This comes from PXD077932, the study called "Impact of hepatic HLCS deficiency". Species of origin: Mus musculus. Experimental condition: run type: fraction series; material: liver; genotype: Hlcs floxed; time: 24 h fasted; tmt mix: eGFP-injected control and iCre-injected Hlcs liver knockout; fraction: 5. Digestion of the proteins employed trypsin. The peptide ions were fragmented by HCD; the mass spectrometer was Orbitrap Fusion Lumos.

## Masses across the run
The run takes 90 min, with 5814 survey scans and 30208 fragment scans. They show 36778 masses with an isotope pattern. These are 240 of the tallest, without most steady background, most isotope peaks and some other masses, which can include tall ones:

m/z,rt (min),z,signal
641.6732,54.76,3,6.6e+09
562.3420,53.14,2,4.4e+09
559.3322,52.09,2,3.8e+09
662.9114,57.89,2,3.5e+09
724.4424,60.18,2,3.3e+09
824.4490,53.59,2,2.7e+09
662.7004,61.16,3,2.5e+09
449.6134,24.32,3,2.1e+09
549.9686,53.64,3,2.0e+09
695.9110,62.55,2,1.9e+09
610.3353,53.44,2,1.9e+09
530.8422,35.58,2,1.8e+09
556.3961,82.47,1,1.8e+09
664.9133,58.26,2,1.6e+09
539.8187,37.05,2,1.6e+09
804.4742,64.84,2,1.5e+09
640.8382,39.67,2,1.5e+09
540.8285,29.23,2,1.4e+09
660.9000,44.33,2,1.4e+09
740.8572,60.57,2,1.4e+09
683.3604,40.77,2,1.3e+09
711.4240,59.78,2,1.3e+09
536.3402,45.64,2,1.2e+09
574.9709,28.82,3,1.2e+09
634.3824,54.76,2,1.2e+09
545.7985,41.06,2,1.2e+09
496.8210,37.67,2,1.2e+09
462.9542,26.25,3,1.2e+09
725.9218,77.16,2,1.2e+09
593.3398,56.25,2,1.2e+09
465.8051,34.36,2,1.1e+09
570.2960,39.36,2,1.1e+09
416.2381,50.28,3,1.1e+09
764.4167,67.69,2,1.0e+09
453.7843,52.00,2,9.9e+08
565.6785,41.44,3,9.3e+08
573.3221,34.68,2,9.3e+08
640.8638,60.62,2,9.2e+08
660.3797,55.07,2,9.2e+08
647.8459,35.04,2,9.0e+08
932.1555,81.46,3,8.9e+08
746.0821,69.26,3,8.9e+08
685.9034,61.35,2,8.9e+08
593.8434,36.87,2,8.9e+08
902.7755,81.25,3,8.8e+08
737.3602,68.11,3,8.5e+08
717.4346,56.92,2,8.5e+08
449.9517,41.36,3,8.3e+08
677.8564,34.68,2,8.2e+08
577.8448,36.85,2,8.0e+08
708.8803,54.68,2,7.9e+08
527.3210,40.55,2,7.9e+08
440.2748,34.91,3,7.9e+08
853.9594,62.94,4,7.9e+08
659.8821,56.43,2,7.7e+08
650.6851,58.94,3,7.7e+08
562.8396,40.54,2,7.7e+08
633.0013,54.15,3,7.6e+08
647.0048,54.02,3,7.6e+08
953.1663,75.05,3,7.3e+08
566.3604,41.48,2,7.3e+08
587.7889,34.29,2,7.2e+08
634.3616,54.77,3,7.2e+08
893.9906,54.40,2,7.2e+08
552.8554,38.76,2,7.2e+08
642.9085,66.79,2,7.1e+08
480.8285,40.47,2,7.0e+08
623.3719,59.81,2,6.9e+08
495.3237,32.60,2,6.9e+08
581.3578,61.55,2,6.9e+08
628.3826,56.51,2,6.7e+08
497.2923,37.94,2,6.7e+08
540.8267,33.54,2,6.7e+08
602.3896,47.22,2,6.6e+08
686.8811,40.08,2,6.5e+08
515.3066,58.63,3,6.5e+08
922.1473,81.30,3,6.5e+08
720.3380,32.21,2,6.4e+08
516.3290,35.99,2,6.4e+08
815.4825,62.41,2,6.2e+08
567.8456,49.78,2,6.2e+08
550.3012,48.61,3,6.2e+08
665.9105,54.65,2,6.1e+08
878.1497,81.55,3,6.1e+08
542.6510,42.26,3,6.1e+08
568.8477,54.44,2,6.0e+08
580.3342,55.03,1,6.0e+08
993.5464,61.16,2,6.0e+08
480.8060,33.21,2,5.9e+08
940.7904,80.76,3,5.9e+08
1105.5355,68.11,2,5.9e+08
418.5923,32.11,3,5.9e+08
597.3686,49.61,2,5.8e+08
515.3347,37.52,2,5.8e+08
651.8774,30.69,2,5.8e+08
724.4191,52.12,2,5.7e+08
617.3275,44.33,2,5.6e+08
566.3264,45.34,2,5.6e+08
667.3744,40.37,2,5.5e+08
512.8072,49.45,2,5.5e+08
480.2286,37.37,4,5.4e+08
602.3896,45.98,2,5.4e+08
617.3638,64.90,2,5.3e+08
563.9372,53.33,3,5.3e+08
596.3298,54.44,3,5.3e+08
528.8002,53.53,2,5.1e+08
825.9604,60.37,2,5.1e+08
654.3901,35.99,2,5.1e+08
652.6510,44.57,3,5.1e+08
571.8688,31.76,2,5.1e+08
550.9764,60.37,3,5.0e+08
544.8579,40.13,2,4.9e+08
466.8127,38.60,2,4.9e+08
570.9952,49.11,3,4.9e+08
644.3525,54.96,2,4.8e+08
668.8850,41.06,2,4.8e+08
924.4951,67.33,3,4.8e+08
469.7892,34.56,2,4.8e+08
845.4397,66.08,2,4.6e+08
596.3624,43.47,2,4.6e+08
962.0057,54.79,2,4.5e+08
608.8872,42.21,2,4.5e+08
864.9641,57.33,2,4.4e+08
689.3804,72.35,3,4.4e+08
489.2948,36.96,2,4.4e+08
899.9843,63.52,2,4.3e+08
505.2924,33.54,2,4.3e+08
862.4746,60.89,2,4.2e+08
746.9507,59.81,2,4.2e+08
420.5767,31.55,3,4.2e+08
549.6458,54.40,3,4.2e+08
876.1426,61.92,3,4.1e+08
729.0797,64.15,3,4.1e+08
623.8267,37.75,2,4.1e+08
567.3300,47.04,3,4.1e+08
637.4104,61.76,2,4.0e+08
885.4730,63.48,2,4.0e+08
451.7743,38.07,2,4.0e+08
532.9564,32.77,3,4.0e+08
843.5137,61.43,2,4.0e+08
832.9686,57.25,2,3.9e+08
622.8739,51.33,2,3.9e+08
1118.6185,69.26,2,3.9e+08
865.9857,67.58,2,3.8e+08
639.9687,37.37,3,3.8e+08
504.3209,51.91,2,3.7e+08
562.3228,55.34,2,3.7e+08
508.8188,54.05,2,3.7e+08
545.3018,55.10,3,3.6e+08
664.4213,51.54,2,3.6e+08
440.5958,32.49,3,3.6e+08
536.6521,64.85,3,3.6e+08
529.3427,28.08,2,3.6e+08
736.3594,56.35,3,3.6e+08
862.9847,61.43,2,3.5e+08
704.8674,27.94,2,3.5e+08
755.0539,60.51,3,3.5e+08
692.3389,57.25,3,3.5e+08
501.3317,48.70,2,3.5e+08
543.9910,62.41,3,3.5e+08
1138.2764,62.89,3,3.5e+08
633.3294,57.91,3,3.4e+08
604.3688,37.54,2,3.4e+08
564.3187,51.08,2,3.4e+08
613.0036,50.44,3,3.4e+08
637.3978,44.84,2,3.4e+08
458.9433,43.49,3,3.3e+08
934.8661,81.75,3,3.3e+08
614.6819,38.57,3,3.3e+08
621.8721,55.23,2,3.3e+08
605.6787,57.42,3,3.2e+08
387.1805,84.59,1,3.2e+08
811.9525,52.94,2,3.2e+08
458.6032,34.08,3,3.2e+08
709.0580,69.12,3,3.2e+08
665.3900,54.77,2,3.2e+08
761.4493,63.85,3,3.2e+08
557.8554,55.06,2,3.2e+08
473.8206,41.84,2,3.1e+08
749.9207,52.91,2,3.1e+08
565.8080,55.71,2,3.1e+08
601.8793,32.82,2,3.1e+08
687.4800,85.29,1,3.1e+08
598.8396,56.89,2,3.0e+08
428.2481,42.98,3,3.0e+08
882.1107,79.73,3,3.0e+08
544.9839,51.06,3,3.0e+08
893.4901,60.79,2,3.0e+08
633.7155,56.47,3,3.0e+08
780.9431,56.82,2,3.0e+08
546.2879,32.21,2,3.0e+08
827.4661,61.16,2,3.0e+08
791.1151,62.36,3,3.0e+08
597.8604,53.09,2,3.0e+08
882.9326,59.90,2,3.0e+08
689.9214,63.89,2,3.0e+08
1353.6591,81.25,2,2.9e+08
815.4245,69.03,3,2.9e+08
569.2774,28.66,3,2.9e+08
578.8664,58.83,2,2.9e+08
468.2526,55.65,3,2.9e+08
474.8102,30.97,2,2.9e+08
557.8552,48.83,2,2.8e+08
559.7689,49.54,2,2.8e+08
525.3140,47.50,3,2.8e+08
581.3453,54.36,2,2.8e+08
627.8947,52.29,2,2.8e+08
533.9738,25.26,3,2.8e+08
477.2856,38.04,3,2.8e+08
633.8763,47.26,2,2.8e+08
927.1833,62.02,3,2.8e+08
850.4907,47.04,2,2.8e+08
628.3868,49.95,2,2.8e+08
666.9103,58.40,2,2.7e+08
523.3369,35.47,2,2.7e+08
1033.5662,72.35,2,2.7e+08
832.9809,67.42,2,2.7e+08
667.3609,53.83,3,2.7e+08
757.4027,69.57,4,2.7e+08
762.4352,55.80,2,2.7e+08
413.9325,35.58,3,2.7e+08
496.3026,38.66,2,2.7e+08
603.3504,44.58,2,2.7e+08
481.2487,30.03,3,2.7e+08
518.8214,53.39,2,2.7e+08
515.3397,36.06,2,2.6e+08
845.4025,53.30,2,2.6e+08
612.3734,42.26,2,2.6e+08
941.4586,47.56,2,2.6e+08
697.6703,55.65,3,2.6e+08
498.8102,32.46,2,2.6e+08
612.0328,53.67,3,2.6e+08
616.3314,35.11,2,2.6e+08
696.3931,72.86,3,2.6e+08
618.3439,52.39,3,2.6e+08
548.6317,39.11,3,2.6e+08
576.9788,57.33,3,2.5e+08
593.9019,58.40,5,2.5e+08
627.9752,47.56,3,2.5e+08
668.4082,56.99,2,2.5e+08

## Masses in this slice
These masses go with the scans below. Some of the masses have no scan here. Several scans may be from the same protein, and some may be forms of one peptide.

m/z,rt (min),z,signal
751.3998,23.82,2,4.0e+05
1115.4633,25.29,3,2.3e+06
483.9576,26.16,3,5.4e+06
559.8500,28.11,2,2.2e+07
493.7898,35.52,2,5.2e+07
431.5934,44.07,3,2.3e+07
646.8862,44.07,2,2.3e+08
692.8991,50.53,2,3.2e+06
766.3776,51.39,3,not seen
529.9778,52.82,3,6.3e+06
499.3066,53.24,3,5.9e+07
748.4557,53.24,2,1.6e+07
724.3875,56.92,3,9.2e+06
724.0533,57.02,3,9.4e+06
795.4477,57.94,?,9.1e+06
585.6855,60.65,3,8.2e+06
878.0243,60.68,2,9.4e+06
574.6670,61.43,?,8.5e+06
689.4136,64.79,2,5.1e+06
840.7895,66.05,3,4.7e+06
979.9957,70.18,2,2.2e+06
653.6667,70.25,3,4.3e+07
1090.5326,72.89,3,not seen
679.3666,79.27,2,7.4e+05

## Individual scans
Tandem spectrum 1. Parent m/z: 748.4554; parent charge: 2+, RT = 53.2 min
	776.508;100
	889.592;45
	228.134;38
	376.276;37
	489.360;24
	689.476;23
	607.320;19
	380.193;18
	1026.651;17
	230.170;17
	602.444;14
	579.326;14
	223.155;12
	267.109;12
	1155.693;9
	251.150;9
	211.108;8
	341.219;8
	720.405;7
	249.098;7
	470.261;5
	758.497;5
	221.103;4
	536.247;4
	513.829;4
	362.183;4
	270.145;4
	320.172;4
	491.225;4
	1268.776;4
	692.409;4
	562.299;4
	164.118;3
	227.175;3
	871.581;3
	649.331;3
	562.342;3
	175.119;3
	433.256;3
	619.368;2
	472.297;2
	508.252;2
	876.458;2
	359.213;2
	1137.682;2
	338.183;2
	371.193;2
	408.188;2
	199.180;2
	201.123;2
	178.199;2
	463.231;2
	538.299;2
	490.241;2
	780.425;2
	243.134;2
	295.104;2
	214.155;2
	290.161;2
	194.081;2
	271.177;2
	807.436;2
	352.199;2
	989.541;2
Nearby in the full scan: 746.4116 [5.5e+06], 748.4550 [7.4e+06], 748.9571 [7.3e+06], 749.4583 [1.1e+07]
Ranked matches:
1. VQIEHISSLIK[TMT6plex], very strong, 99%
From: 26S proteasome non-ATPase regulatory subunit 11 (Psmd11, Q8BG32)
Annotated peaks: 199.180 is internal LI-CO, 201.123 is internal IS, 211.108 is b2-NH3, 223.155 is internal HI-CO, 227.175 is internal LI, 228.134 is b2, 230.170 is whole tag, 243.134 is internal IE, 249.098 is internal EH-H2O, 251.150 is internal HI, 267.109 is internal EH, 320.172 is internal HIS-H2O, 338.183 is internal HIS, 341.219 is b3, 362.183 is internal IEH-H2O, 371.193 is internal QIE, 376.276 is y1, 380.193 is internal IEH, 470.261 is b4, 489.360 is y2, 508.252 is internal QIEH, 513.829 is y7++, 579.326 is a5, 602.444 is y3, 607.320 is b5, 689.476 is y4, 692.409 is a6, 720.405 is b6, 758.497 is y5-H2O, 776.508 is y5, 807.436 is b7, 871.581 is y6-H2O, 876.458 is b8-H2O, 889.592 is y6, 989.541 is b9-H2O, 1026.651 is y7, 1137.682 is y8-H2O, 1155.693 is y8, 1268.776 is y9

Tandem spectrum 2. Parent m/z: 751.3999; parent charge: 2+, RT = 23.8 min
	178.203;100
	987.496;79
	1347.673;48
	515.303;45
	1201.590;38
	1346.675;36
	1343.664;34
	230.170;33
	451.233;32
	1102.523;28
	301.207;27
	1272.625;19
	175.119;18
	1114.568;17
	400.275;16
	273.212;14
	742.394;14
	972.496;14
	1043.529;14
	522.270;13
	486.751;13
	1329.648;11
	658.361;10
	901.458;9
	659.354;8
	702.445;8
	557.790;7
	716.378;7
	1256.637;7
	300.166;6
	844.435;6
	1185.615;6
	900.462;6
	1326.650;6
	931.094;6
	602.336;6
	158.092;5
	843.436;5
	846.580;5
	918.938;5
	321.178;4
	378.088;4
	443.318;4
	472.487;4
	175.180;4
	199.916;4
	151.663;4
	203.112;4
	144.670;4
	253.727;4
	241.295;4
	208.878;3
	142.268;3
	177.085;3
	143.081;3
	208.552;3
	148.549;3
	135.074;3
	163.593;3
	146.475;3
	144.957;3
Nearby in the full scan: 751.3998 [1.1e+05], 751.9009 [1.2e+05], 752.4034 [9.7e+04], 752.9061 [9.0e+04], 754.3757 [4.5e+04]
Ranked matches:
1. [TMT6plex]-AVDSGGQGAAAAAAR, very strong, 99%
From: Ubiquitin carboxyl-terminal hydrolase MINDY-2 (Mindy2, Q6PDI6)
Annotated peaks: 143.081 is internal AA, 158.092 is y1-NH3, 175.119 is y1, 230.170 is whole tag, 273.212 is a1, 300.166 is y3-NH3, 301.207 is b1, 400.275 is b2, 515.303 is b3, 602.336 is b4, 658.361 is y8, 659.354 is b5, 716.378 is b6, 742.394 is prec-H2O++, 843.436 is y10, 844.435 is b7, 900.462 is y11, 901.458 is b8, 972.496 is b9, 987.496 is y12, 1043.529 is b10, 1102.523 is y13, 1114.568 is b11, 1185.615 is b12, 1201.590 is y14, 1256.637 is b13

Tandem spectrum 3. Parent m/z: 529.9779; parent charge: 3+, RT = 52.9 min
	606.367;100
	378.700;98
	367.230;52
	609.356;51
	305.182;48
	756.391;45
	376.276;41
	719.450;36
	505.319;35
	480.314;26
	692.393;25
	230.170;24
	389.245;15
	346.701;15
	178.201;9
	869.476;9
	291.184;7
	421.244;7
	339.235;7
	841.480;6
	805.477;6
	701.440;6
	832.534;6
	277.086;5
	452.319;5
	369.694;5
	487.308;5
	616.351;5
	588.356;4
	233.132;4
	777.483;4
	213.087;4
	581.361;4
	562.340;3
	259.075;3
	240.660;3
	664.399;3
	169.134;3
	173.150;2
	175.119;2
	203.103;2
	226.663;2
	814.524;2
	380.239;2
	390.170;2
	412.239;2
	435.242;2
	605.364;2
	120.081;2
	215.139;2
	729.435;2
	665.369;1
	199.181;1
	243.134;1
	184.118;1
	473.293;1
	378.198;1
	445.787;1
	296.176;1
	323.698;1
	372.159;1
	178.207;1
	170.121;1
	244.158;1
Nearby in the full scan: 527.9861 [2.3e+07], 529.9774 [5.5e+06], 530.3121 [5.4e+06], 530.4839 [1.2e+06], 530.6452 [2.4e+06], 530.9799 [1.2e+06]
Ranked matches:
1. [TMT6plex]-HIEM[Oxidation]ILTEK[TMT6plex], very strong, 99%
From: Large ribosomal subunit protein uL22 (Rpl17, Q9CPR4)
Annotated peaks: 184.118 is b1++, 215.139 is internal LT, 230.170 is whole tag, 240.660 is b2++, 243.134 is internal IE, 244.158 is y2-H2O++, 259.075 is internal EM[Oxidation]-H2O, 277.086 is internal EM[Oxidation], 296.176 is b3-H2O++, 305.182 is b3++, 339.235 is a1, 367.230 is b1, 369.694 is b4-H2O++, 372.159 is internal IEM[Oxidation]-H2O, 376.276 is y1, 378.700 is b4++, 390.170 is internal IEM[Oxidation], 435.242 is b5++, 452.319 is a2, 480.314 is b2, 487.308 is y2-H2O, 505.319 is y2, 581.361 is a3, 588.356 is y3-H2O, 606.367 is y3, 609.356 is b3, 692.393 is b4-CH4SO, 701.440 is y4-H2O, 719.450 is y4, 756.391 is b4, 805.477 is b5-CH4SO, 814.524 is y5-H2O, 832.534 is y5, 841.480 is a5, 869.476 is b5

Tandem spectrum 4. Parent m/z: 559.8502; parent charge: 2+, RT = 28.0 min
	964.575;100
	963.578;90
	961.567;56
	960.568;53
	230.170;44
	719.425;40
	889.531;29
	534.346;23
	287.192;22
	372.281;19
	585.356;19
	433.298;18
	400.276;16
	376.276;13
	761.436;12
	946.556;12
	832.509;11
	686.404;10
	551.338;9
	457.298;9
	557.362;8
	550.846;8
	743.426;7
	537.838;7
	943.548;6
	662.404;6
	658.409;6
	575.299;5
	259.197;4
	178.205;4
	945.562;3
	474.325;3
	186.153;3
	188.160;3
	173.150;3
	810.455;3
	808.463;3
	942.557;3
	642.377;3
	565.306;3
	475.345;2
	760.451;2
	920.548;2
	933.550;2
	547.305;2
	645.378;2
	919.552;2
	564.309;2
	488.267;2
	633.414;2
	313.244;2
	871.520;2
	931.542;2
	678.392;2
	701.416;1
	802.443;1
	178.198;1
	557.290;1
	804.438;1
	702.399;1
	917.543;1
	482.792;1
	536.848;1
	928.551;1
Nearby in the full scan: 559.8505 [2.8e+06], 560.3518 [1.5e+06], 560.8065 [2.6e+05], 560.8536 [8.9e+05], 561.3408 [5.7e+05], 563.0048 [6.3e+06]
Ranked matches:
1. [TMT6plex]-GIGQTGK[TMT6plex], very strong, 99%
From: Scavenger receptor class B member 1 (Scarb1, Q61009)
Annotated peaks: 230.170 is whole tag, 259.197 is a1, 287.192 is b1, 372.281 is a2, 376.276 is y1, 400.276 is b2, 433.298 is y2, 457.298 is b3, 534.346 is y3, 550.846 is prec-H2O++, 551.338 is prec-NH3++, 557.362 is a4, 585.356 is b4, 645.378 is y4-NH3, 658.409 is a5, 662.404 is y4, 686.404 is b5, 701.416 is y5-H2O, 702.399 is y5-NH3, 719.425 is y5, 743.426 is b6, 832.509 is y6

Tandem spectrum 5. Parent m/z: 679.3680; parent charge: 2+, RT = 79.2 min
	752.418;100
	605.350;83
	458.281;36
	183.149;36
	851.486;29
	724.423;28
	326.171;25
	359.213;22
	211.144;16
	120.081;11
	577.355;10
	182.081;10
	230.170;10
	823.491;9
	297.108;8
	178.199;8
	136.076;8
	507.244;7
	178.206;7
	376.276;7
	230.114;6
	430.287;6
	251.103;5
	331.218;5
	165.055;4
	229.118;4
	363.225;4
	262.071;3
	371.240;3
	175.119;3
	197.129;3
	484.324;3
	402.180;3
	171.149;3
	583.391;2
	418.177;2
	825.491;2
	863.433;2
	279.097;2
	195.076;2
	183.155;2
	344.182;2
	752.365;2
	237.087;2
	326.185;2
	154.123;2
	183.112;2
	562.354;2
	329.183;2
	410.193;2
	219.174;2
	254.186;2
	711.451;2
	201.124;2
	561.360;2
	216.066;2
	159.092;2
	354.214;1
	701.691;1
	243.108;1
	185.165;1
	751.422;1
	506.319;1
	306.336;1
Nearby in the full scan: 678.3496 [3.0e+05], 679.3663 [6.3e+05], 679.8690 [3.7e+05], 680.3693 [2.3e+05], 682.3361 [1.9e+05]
Ranked matches:
1. [TMT6plex]-EVFFVPLDY, very strong, 99%
From: Peroxisomal coenzyme A diphosphatase NUDT7 (Nudt7, Q99P30)
Annotated peaks: 120.081 is imm(F), 136.076 is imm(Y), 182.081 is y1, 183.149 is internal PL-CO, 197.129 is internal VP, 201.124 is internal LD-CO, 211.144 is internal PL, 229.118 is internal LD, 230.170 is whole tag, 279.097 is y2-H2O, 297.108 is y2, 326.171 is internal PLD, 331.218 is a1, 359.213 is b1, 410.193 is y3, 430.287 is a2, 458.281 is b2, 507.244 is y4, 577.355 is a3, 605.350 is b3, 724.423 is a4, 752.418 is b4, 823.491 is a5, 851.486 is b5

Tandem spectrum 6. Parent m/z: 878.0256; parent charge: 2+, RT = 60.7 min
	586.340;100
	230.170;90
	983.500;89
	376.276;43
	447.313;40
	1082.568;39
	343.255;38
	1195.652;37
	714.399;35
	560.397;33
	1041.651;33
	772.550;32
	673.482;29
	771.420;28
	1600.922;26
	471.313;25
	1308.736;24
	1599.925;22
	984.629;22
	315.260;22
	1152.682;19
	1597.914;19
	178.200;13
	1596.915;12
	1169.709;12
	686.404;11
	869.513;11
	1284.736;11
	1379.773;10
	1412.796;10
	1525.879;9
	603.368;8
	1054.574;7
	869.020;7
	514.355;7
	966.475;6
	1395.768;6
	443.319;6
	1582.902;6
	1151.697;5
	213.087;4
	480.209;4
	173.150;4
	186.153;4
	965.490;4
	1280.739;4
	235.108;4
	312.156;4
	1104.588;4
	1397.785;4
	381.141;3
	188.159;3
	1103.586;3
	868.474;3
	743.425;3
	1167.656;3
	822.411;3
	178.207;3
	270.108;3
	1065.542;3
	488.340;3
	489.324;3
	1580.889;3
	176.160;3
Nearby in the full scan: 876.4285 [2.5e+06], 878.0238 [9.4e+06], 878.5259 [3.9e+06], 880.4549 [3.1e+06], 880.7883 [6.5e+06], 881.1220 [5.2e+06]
Ranked matches:
1. [TMT6plex]-LQDQGPDVLLAK[TMT6plex], very strong, 99%
From: Inter alpha-trypsin inhibitor, heavy chain 4 (Itih4, A6X935)
Annotated peaks: 213.087 is internal PD, 230.170 is whole tag, 270.108 is internal GPD, 312.156 is internal PDV, 315.260 is a1, 343.255 is b1, 376.276 is y1, 443.319 is a2, 447.313 is y2, 471.313 is b2, 560.397 is y3, 586.340 is b3, 673.482 is y4, 686.404 is a4, 714.399 is b4, 743.425 is a5, 771.420 is b5, 772.550 is y5, 868.474 is b6, 869.020 is prec-H2O++, 869.513 is prec-NH3++, 965.490 is b7-H2O, 966.475 is b7-NH3, 983.500 is b7, 984.629 is y7, 1041.651 is y8, 1054.574 is a8, 1065.542 is b8-NH3, 1082.568 is b8, 1151.697 is y9-H2O, 1152.682 is y9-NH3, 1167.656 is a9, 1169.709 is y9, 1195.652 is b9, 1280.739 is a10, 1284.736 is y10, 1308.736 is b10, 1379.773 is b11, 1395.768 is y11-NH3, 1412.796 is y11

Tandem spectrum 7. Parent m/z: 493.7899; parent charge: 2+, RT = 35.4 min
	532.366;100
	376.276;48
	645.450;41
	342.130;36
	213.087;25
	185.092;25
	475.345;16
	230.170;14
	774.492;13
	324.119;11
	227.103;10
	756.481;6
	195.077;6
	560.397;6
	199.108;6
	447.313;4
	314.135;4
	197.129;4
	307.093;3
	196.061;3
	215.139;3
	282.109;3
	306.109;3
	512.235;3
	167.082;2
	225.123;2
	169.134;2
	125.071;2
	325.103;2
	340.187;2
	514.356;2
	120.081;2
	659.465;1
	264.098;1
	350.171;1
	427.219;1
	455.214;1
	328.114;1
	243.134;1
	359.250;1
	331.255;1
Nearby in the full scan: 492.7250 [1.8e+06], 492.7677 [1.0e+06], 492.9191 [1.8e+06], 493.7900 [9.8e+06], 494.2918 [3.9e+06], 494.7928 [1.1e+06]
Ranked matches:
1. DPELGVK[TMT6plex], very strong, 99%
From: Elongation factor Tu, mitochondrial (Tufm, Q8BFR5)
Annotated peaks: 185.092 is a2, 195.077 is b2-H2O, 199.108 is internal PE-CO, 213.087 is b2, 215.139 is internal EL-CO, 225.123 is internal EL-H2O, 227.103 is internal PE, 230.170 is whole tag, 243.134 is internal EL, 314.135 is a3, 324.119 is b3-H2O, 340.187 is internal PEL, 342.130 is b3, 359.250 is y1-NH3, 376.276 is y1, 427.219 is a4, 455.214 is b4, 475.345 is y2, 512.235 is b5, 514.356 is y3-H2O, 532.366 is y3, 645.450 is y4, 756.481 is y5-H2O, 774.492 is y5

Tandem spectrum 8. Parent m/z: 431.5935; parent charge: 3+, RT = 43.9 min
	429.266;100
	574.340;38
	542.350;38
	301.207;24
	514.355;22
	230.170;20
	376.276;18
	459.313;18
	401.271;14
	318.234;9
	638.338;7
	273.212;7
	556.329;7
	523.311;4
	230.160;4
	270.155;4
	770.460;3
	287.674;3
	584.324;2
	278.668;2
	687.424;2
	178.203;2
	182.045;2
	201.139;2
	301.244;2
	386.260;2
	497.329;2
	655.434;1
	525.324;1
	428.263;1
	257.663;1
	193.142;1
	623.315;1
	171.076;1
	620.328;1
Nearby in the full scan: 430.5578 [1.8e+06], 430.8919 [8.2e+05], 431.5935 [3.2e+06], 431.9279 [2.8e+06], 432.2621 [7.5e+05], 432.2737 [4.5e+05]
Ranked matches:
1. [TMT6plex]-AQLIDM[Oxidation]K[TMT6plex], very strong, 99%
From: Fibrinogen alpha chain (Fga, E9PV24)
Annotated peaks: 230.170 is whole tag, 273.212 is a1, 301.207 is b1, 376.276 is y1, 401.271 is a2, 429.266 is b2, 459.313 is y2-CH4SO, 514.355 is a3, 523.311 is y2, 525.324 is b3-NH3, 542.350 is b3, 574.340 is y3-CH4SO, 620.328 is y3-H2O, 638.338 is y3, 655.434 is b4, 687.424 is y4-CH4SO, 770.460 is b5

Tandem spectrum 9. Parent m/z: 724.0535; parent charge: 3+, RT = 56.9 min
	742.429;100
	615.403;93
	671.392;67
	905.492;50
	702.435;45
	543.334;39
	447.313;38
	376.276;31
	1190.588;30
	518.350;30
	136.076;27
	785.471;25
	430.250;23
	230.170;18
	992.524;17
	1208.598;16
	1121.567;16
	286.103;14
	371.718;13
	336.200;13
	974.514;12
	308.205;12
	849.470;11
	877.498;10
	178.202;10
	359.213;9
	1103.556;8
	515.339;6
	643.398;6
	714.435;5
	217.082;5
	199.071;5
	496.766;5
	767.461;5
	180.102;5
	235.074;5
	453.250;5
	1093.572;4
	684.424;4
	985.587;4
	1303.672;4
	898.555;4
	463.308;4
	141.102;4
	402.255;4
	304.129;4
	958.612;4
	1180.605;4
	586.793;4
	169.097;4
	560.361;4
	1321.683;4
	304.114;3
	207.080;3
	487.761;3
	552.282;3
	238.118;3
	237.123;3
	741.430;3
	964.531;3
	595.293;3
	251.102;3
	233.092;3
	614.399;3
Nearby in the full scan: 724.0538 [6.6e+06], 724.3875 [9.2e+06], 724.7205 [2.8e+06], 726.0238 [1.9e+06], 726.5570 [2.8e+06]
Ranked matches:
1. [TMT6plex]-EAIQAYSESLM[Oxidation]SPAAK[TMT6plex], very strong, 99%
From: Scavenger receptor class B member 1 (Scarb1, Q61009)
Annotated peaks: 136.076 is imm(Y), 141.102 is internal PA-CO, 169.097 is internal PA, 199.071 is internal SE-H2O, 207.080 is internal M[Oxidation]S-CO, 217.082 is internal SE, 230.170 is whole tag, 233.092 is internal YS-H2O, 235.074 is internal M[Oxidation]S, 251.102 is internal YS, 286.103 is internal SES-H2O, 304.114 is internal SES, 308.205 is y4++, 359.213 is b1, 376.276 is y1, 402.255 is a2, 430.250 is b2, 447.313 is y2, 515.339 is a3, 518.350 is y3, 543.334 is b3, 615.403 is y4, 643.398 is a4, 671.392 is b4, 684.424 is y5-H2O, 702.435 is y5, 714.435 is a5, 742.429 is b5, 785.471 is y6-CH4SO, 849.470 is y6, 877.498 is a6, 898.555 is y7-CH4SO, 905.492 is b6, 964.531 is a7, 974.514 is b7-H2O, 985.587 is y8-CH4SO, 992.524 is b7, 1093.572 is a8, 1103.556 is b8-H2O, 1121.567 is b8, 1180.605 is a9, 1190.588 is b9-H2O, 1208.598 is b9, 1303.672 is b10-H2O, 1321.683 is b10

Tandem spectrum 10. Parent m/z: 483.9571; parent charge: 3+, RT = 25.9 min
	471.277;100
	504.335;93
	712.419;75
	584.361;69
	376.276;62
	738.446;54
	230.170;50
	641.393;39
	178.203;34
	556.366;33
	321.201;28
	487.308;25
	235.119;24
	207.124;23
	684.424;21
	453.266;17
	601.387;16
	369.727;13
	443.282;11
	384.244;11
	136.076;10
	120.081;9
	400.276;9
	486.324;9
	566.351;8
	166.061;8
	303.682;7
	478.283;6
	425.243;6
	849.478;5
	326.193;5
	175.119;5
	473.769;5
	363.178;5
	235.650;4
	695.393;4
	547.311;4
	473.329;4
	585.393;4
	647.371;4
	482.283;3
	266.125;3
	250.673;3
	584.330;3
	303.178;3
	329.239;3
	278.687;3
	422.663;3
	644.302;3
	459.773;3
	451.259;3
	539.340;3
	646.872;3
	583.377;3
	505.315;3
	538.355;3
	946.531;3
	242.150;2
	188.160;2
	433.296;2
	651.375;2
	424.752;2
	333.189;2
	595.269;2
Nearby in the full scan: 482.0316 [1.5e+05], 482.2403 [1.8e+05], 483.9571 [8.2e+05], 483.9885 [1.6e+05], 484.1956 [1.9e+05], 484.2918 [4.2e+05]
Ranked matches:
1. [TMT6plex]-PGSIQPHQK[TMT6plex], very strong, 99%
From: Elongation factor Tu, mitochondrial (Tufm, Q8BFR5)
Annotated peaks: 207.124 is internal PH-CO, 230.170 is whole tag, 235.119 is internal PH, 242.150 is internal IQ, 266.125 is internal HQ, 321.201 is y3++, 363.178 is internal QPH, 369.727 is y4++, 376.276 is y1, 384.244 is b2, 425.243 is y5-NH3++, 443.282 is a3, 453.266 is b3-H2O, 471.277 is b3, 473.769 is b7++, 478.283 is prec-NH3+++, 486.324 is y2-H2O, 487.308 is y2-NH3, 504.335 is y2, 556.366 is a4, 566.351 is b4-H2O, 584.361 is b4, 641.393 is y3, 684.424 is a5, 695.393 is b5-NH3, 712.419 is b5, 738.446 is y4, 849.478 is y5-NH3, 946.531 is b7

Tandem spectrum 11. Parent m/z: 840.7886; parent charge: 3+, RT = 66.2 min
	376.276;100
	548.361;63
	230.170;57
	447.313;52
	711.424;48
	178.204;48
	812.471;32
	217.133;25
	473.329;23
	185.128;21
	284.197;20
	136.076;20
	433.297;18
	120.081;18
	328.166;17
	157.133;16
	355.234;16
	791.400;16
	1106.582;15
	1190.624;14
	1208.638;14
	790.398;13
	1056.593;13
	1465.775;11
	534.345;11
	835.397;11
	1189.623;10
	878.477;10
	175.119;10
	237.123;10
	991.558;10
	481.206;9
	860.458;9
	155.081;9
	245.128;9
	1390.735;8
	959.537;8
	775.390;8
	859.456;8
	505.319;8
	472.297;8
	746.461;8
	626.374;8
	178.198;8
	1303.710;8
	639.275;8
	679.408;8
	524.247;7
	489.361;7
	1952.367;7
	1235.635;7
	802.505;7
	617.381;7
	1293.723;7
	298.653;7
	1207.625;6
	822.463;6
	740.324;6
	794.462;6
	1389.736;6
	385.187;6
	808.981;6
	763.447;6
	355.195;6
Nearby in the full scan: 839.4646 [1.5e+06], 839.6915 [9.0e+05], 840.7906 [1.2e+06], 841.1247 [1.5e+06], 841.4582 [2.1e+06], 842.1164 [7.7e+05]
Ranked matches:
1. ALVAIGTHDLDTLSGPFTYTAK[TMT6plex], very strong, 99%
From: Phenylalanine--tRNA ligase beta subunit (Farsb, Q9WUA2)
Annotated peaks: 120.081 is imm(F), 136.076 is imm(Y), 155.081 is internal GP, 157.133 is a2, 185.128 is b2, 217.133 is internal PF-CO, 230.170 is whole tag, 245.128 is internal PF, 284.197 is b3, 355.195 is internal LSGP, 355.234 is b4, 376.276 is y1, 447.313 is y2, 481.206 is internal HDLD, 548.361 is y3, 711.424 is y4, 763.447 is b8, 794.462 is y5-H2O, 812.471 is y5, 860.458 is b9-H2O, 878.477 is b9, 959.537 is y6, 991.558 is b10, 1056.593 is y7, 1106.582 is b11, 1189.623 is b12-H2O, 1190.624 is b12-H2O iso1, 1207.625 is b12, 1389.736 is b14-H2O, 1390.735 is b14-H2O iso1

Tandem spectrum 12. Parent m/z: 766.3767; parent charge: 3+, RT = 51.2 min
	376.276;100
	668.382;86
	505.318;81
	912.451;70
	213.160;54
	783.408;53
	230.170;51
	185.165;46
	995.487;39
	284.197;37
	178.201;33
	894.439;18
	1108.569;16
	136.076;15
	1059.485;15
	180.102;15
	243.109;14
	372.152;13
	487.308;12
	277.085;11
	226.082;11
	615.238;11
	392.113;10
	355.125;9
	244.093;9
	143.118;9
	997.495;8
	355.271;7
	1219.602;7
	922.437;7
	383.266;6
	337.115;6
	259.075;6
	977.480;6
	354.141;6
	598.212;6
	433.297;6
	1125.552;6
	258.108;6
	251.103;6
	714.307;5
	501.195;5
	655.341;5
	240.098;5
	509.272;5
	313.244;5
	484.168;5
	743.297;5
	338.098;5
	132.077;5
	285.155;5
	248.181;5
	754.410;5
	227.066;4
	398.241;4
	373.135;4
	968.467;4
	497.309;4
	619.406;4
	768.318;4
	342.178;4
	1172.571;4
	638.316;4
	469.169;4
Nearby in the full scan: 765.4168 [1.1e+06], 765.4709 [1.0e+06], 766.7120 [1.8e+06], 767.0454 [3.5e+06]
Ranked matches:
1. VLAVNQENEQLM[Oxidation]EDYEK[TMT6plex], very strong, 99%
From: Alpha-actinin-1 (Actn1, Q7TPR4)
Annotated peaks: 136.076 is imm(Y), 185.165 is a2, 213.160 is b2, 226.082 is internal EN-H2O, 230.170 is whole tag, 240.098 is internal QE-H2O, 243.109 is internal NQ, 244.093 is internal EN, 258.108 is internal QE, 259.075 is internal M[Oxidation]E-H2O, 277.085 is internal M[Oxidation]E, 284.197 is b3, 285.155 is internal AVN, 342.178 is internal VNQ, 354.141 is internal NQE-H2O, 355.125 is internal ENE-H2O, 355.271 is a4, 372.152 is internal NQE, 373.135 is internal ENE, 376.276 is y1, 383.266 is b4, 392.113 is internal M[Oxidation]ED, 398.241 is internal LAVN, 487.308 is y2-H2O, 497.309 is b5, 501.195 is internal QENE, 505.318 is y2, 668.382 is y3, 754.410 is b7, 783.408 is y4, 894.439 is y5-H2O, 912.451 is y5, 995.487 is y6-CH4SO, 997.495 is b9, 1059.485 is y6, 1108.569 is y7-CH4SO, 1125.552 is b10, 1172.571 is y7

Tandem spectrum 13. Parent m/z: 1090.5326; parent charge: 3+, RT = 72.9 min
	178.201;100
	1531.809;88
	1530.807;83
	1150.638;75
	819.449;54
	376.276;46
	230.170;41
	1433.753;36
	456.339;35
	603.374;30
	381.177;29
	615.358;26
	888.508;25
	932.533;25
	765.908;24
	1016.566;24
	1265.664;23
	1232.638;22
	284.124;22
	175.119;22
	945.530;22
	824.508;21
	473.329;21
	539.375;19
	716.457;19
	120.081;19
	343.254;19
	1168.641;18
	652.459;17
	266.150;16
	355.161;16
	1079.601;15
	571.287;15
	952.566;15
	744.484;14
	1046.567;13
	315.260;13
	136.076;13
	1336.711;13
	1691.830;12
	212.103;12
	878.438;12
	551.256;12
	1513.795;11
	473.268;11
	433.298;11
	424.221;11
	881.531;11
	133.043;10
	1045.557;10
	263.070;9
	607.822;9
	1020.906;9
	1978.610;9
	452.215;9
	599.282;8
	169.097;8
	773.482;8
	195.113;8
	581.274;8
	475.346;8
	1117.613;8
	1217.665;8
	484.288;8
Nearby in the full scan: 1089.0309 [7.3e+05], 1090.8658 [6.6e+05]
Ranked matches:
1. [TMT6plex]-IIM[Oxidation]IGDGATDM[Oxidation]EAC[Carbamidomethyl]PPADAFIGFGGNVIR, very strong, 99%
From: Phosphoserine phosphatase (Psph, Q99LS3)
Annotated peaks: 120.081 is imm(F), 133.043 is imm(C(cam)), 169.097 is internal PA, 175.119 is y1, 195.113 is internal PP, 230.170 is whole tag, 263.070 is internal DM[Oxidation], 266.150 is internal PPA, 284.124 is internal PAD, 315.260 is a1, 343.254 is b1, 355.161 is internal PADA, 381.177 is internal PPAD, 452.215 is internal PPADA, 456.339 is b2, 484.288 is y4-NH3, 539.375 is b3-CH4SO, 599.282 is internal PPADAF, 603.374 is b3, 615.358 is y6, 652.459 is b4-CH4SO, 716.457 is b4, 765.908 is y15++, 773.482 is b5, 819.449 is y8, 824.508 is b6-CH4SO, 881.531 is b7-CH4SO, 888.508 is b6, 932.533 is y9, 945.530 is b7, 952.566 is b8-CH4SO, 1016.566 is b8, 1079.601 is y10, 1117.613 is b9, 1150.638 is y11, 1168.641 is b10-CH4SO, 1232.638 is b10, 1265.664 is y12, 1336.711 is y13, 1433.753 is y14, 1513.795 is y15-NH3, 1530.807 is y15, 1531.809 is y15 iso1

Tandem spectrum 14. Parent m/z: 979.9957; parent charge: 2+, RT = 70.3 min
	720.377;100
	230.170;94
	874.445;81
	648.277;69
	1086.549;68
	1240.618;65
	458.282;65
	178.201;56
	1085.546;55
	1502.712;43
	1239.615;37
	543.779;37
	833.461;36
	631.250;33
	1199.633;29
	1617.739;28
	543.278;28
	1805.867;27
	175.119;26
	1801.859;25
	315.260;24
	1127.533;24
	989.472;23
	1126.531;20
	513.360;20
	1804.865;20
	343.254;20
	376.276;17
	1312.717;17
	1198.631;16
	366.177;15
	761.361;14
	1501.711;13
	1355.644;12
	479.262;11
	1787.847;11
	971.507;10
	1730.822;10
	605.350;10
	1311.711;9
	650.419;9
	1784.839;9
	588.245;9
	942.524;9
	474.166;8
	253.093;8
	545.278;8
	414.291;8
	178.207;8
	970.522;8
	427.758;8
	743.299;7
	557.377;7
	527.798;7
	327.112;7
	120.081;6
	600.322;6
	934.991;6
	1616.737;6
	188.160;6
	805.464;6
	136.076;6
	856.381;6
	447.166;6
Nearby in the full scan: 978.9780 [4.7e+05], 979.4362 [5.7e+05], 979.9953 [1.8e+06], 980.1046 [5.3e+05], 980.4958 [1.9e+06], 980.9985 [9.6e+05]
Ranked matches:
1. [TMT6plex]-IDFDLHDLIPSC[Carbamidomethyl]ER, very strong, 99%
From: Peroxisomal coenzyme A diphosphatase NUDT7 (Nudt7, Q99P30)
Annotated peaks: 120.081 is imm(F), 175.119 is y1, 230.170 is whole tag, 253.093 is internal HD, 315.260 is a1, 343.254 is b1, 366.177 is internal DLH, 447.166 is y3-NH3, 458.282 is b2, 474.166 is internal PSC[Carbamidomethyl]E, 479.262 is internal LHDL, 543.278 is b7++, 543.779 is b7++ iso1, 605.350 is b3, 631.250 is y5-NH3, 648.277 is y5, 720.377 is b4, 761.361 is y6, 805.464 is a5, 833.461 is b5, 874.445 is y7, 942.524 is a6, 970.522 is b6, 989.472 is y8, 1085.546 is b7, 1086.549 is b7 iso1, 1126.531 is y9, 1127.533 is y9 iso1, 1198.631 is b8, 1239.615 is y10, 1311.711 is b9, 1501.711 is y12, 1616.737 is y13

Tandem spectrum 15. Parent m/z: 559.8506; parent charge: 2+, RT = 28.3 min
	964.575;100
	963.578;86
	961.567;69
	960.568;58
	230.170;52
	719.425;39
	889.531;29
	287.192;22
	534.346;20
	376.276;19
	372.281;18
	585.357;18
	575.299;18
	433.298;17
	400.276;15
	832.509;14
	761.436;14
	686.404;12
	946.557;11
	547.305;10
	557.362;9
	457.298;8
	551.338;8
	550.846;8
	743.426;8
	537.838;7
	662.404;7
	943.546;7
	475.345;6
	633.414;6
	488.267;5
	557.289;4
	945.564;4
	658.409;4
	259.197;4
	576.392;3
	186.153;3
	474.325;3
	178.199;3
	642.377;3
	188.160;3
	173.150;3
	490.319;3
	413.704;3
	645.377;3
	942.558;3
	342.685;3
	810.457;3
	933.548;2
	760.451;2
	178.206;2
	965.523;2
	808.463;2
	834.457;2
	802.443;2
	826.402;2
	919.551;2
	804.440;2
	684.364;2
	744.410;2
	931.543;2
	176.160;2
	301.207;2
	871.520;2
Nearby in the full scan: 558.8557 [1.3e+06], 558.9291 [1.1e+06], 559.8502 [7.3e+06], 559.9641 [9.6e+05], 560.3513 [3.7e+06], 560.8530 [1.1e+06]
Same precursor as scan 4 and at about the same time. Recurring here: that scan's b5, b6, y1, y2, y3, y4, y5 and y6.
Ranked matches:
1. [TMT6plex]-GIGQTGK[TMT6plex], very strong, 99%
From: Scavenger receptor class B member 1 (Scarb1, Q61009)
Annotated peaks: 230.170 is whole tag, 259.197 is a1, 287.192 is b1, 372.281 is a2, 376.276 is y1, 400.276 is b2, 433.298 is y2, 457.298 is b3, 534.346 is y3, 550.846 is prec-H2O++, 551.338 is prec-NH3++, 557.362 is a4, 585.357 is b4, 645.377 is y4-NH3, 658.409 is a5, 662.404 is y4, 686.404 is b5, 719.425 is y5, 743.426 is b6, 832.509 is y6

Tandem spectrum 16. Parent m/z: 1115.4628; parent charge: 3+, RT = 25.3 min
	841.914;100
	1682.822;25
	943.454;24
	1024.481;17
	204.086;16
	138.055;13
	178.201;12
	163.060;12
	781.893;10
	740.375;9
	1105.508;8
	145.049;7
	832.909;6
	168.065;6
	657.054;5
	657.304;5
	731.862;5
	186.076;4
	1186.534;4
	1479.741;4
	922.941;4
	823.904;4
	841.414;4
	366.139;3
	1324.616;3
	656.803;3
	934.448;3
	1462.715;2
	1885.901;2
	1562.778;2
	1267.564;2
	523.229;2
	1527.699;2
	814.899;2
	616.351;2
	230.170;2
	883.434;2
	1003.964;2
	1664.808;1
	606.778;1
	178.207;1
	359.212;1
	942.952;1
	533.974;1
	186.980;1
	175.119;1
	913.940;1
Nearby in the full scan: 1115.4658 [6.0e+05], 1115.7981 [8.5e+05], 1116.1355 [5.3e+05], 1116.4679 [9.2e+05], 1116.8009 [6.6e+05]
Ranked matches:
1. [TMT6plex]-ESGIQN[Glycan:HexNAc2Hex9]VSTC[Carbamidomethyl]R, strong, 90%
From: Scavenger receptor class B member 1 (Scarb1, Q61009)
Annotated peaks: 138.055 is HexNAc fragment oxonium, 168.065 is HexNAc-2H2O oxonium, 175.119 is y1, 186.076 is HexNAc-H2O oxonium, 204.086 is HexNAc oxonium, 230.170 is whole tag, 359.212 is b1, 366.139 is HexHexNAc oxonium, 523.229 is y4, 616.351 is b4, 740.375 is Y0++, 841.414 is b6-NH3, 841.914 is Y1++, 943.454 is Y2++, 1024.481 is Y3++, 1105.508 is Y4++, 1186.534 is Y5++, 1479.741 is Y0, 1682.822 is Y1, 1885.901 is Y2

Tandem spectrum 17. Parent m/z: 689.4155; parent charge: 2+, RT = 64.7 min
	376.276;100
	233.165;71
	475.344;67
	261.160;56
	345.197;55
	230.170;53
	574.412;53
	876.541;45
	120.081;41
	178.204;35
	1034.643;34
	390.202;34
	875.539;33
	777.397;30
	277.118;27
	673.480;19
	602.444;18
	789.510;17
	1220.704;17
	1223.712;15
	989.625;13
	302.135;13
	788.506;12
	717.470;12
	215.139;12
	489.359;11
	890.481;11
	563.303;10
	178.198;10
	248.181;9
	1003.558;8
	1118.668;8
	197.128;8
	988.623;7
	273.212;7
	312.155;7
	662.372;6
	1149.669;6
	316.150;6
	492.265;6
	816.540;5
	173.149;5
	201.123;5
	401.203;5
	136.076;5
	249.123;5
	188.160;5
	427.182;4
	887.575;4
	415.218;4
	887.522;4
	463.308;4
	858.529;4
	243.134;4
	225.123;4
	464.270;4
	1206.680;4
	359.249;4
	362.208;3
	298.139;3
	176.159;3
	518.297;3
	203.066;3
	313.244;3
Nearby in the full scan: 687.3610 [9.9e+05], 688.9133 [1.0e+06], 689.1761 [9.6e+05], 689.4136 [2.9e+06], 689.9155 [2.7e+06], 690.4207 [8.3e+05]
Ranked matches:
1. LFEISDVVVK[TMT6plex], very strong, 99%
From: Phenylalanine--tRNA ligase beta subunit (Farsb, Q9WUA2)
Annotated peaks: 120.081 is imm(F), 201.123 is internal IS, 203.066 is internal SD, 215.139 is internal EI-CO, 225.123 is internal EI-H2O, 230.170 is whole tag, 233.165 is a2, 243.134 is internal EI, 249.123 is internal FE-CO, 261.160 is b2, 277.118 is internal FE, 298.139 is internal ISD-H2O, 302.135 is internal SDV, 316.150 is internal ISD, 359.249 is y1-NH3, 362.208 is a3, 376.276 is y1, 390.202 is b3, 401.203 is internal SDVV, 415.218 is internal ISDV, 475.344 is y2, 574.412 is y3, 673.480 is y4, 788.506 is y5, 875.539 is y6, 988.623 is y7

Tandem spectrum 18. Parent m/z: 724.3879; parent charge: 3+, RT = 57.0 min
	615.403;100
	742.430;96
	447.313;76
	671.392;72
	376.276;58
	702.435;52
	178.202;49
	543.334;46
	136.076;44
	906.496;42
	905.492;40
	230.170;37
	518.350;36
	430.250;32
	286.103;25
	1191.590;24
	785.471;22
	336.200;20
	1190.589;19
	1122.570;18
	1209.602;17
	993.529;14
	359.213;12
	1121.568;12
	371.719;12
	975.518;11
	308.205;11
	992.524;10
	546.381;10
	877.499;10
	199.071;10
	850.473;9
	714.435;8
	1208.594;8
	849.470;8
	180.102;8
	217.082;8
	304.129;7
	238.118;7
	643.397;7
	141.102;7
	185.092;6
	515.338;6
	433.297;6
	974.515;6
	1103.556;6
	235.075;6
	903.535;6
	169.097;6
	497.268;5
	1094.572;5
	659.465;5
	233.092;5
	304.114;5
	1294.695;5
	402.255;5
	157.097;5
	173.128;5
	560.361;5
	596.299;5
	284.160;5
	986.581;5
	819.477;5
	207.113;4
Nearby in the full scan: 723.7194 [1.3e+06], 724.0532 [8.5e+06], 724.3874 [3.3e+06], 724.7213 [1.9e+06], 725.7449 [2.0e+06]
Ranked matches:
1. [TMT6plex]-EAIQAYSESLM[Oxidation]SPAAK[TMT6plex] picked at isotope +1, very strong, 99%
From: Scavenger receptor class B member 1 (Scarb1, Q61009)
Annotated peaks: 136.076 is imm(Y), 141.102 is internal PA-CO, 157.097 is internal SP-CO, 169.097 is internal PA, 185.092 is internal SP, 199.071 is internal SE-H2O, 217.082 is internal SE, 230.170 is whole tag, 235.075 is internal M[Oxidation]S, 286.103 is internal SES-H2O, 304.114 is internal SES, 308.205 is y4++, 359.213 is b1, 376.276 is y1, 402.255 is a2, 430.250 is b2, 447.313 is y2, 515.338 is a3, 518.350 is y3, 543.334 is b3, 615.403 is y4, 643.397 is a4, 671.392 is b4, 702.435 is y5, 714.435 is a5, 742.430 is b5, 785.471 is y6-CH4SO, 849.470 is y6, 850.473 is y6 iso1, 877.499 is a6, 905.492 is b6, 906.496 is b6 iso1, 974.515 is b7-H2O, 975.518 is b7-H2O iso1, 992.524 is b7, 993.529 is b7 iso1, 1103.556 is b8-H2O, 1121.568 is b8, 1122.570 is b8 iso1, 1190.589 is b9-H2O, 1191.590 is b9-H2O iso1, 1208.594 is b9, 1209.602 is b9 iso1

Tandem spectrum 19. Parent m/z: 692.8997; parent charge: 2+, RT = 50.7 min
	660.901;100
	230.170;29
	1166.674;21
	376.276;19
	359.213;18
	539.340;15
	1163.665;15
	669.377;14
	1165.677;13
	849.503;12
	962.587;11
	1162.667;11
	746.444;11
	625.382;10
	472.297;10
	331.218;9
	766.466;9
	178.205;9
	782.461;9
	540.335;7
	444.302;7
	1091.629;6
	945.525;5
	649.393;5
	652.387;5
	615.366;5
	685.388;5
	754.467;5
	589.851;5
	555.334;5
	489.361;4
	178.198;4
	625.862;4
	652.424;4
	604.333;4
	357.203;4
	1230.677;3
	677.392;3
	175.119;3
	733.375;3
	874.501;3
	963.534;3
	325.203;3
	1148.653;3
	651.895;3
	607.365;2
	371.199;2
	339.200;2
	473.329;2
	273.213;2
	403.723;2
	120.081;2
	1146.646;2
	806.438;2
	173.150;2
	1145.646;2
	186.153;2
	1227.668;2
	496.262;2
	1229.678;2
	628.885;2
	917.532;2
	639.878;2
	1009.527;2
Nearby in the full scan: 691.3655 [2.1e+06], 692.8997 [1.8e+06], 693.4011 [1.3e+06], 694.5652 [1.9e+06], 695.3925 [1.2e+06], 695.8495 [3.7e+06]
Ranked matches:
1. [TMT6plex]-ELM[Oxidation]NIYK[TMT6plex], very strong, 99%
From: Phenylalanine--tRNA ligase beta subunit (Farsb, Q9WUA2)
Annotated peaks: 230.170 is whole tag, 331.218 is a1, 359.213 is b1, 376.276 is y1, 444.302 is a2, 472.297 is b2, 539.340 is y2, 555.334 is b3-CH4SO, 652.424 is y3, 660.901 is prec-CH4SO++, 669.377 is b4-CH4SO, 733.375 is b4, 766.466 is y4, 782.461 is b5-CH4SO, 849.503 is y5-CH4SO, 945.525 is b6-CH4SO, 962.587 is y6-CH4SO, 1009.527 is b6

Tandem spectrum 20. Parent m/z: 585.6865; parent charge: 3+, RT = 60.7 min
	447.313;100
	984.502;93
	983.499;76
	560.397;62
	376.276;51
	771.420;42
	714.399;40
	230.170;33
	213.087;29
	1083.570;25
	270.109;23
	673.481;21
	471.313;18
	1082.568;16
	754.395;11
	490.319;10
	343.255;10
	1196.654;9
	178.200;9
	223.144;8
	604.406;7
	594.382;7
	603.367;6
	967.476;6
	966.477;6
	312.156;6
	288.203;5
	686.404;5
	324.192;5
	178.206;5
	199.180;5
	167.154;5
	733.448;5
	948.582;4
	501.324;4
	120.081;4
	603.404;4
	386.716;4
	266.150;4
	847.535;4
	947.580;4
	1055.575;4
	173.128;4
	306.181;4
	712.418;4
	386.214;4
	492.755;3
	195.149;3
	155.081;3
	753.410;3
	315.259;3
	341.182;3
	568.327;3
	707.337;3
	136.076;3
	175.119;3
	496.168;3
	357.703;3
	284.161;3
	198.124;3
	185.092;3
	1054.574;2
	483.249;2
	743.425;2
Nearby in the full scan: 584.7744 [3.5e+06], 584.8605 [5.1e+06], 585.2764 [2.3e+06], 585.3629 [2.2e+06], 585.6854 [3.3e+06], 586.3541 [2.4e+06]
Same neutral mass as scan 6, at another charge and at about the same time. Shared peaks include scan 6's b4, b5, b7, b8, y1, y2, y3 and y4.
Ranked matches:
1. [TMT6plex]-LQDQGPDVLLAK[TMT6plex], very strong, 99%
From: Inter alpha-trypsin inhibitor, heavy chain 4 (Itih4, A6X935)
Annotated peaks: 155.081 is internal GP, 185.092 is internal PD-CO, 213.087 is internal PD, 230.170 is whole tag, 270.109 is internal GPD, 312.156 is internal PDV, 315.259 is a1, 343.255 is b1, 376.276 is y1, 447.313 is y2, 471.313 is b2, 560.397 is y3, 568.327 is b3-H2O, 673.481 is y4, 686.404 is a4, 714.399 is b4, 743.425 is a5, 753.410 is b5-H2O, 754.395 is b5-NH3, 771.420 is b5, 966.477 is b7-NH3, 967.476 is b7-NH3 iso1, 983.499 is b7, 984.502 is b7 iso1, 1054.574 is a8, 1082.568 is b8

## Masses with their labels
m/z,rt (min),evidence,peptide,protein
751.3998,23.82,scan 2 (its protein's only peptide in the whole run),[TMT6plex]-AVDSGGQGAAAAAAR,Mindy2 (rests on one peptide)
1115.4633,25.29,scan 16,[TMT6plex]-ESGIQN[Glycan:HexNAc2Hex9]VSTC[Carbamidomethyl]R,Scarb1
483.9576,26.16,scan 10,[TMT6plex]-PGSIQPHQK[TMT6plex],Tufm
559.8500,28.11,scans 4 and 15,[TMT6plex]-GIGQTGK[TMT6plex],Scarb1
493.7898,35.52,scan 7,DPELGVK[TMT6plex],Tufm
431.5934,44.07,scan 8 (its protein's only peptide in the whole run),[TMT6plex]-AQLIDM[Oxidation]K[TMT6plex],Fga (rests on one peptide)
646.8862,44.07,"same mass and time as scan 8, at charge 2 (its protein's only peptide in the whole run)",[TMT6plex]-AQLIDM[Oxidation]K[TMT6plex],Fga (rests on one peptide)
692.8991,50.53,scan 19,[TMT6plex]-ELM[Oxidation]NIYK[TMT6plex],Farsb
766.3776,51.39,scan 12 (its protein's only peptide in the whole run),VLAVNQENEQLM[Oxidation]EDYEK[TMT6plex],Actn1 (rests on one peptide)
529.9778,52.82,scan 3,[TMT6plex]-HIEM[Oxidation]ILTEK[TMT6plex],Rpl17
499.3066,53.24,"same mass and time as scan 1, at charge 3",VQIEHISSLIK[TMT6plex],Psmd11
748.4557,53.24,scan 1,VQIEHISSLIK[TMT6plex],Psmd11
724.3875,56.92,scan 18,[TMT6plex]-EAIQAYSESLM[Oxidation]SPAAK[TMT6plex] picked at isotope +1,Scarb1
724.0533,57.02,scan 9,[TMT6plex]-EAIQAYSESLM[Oxidation]SPAAK[TMT6plex],Scarb1
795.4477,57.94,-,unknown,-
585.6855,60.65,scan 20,[TMT6plex]-LQDQGPDVLLAK[TMT6plex],Itih4
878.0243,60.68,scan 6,[TMT6plex]-LQDQGPDVLLAK[TMT6plex],Itih4
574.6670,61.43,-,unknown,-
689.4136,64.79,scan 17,LFEISDVVVK[TMT6plex],Farsb
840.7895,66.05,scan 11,ALVAIGTHDLDTLSGPFTYTAK[TMT6plex],Farsb
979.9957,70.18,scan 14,[TMT6plex]-IDFDLHDLIPSC[Carbamidomethyl]ER,Nudt7
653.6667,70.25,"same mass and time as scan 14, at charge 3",[TMT6plex]-IDFDLHDLIPSC[Carbamidomethyl]ER,Nudt7
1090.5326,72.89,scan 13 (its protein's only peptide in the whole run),[TMT6plex]-IIM[Oxidation]IGDGATDM[Oxidation]EAC[Carbamidomethyl]PPADAFIGFGGNVIR,Psph (rests on one peptide)
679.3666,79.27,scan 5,[TMT6plex]-EVFFVPLDY,Nudt7

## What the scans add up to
- Scans 4, 9, 15, 16 and 18: 3 peptides of Scavenger receptor class B member 1 (Scarb1, Q61009). These scans cover residues 325-335, 399-405 and 485-500 of its 509 residues.
- Scans 5 and 14: 2 peptides of Peroxisomal coenzyme A diphosphatase NUDT7 (Nudt7, Q99P30). These scans cover residues 143-151 and 212-225 of its 236 residues.
- Scans 7 and 10: 2 peptides of Elongation factor Tu, mitochondrial (Tufm, Q8BFR5). These scans cover residues 228-234 and 343-351 of its 452 residues.
- Scans 11, 17 and 19: 3 peptides of Phenylalanine--tRNA ligase beta subunit (Farsb, Q9WUA2). These scans cover residues 155-176, 196-202 and 474-483 of its 589 residues.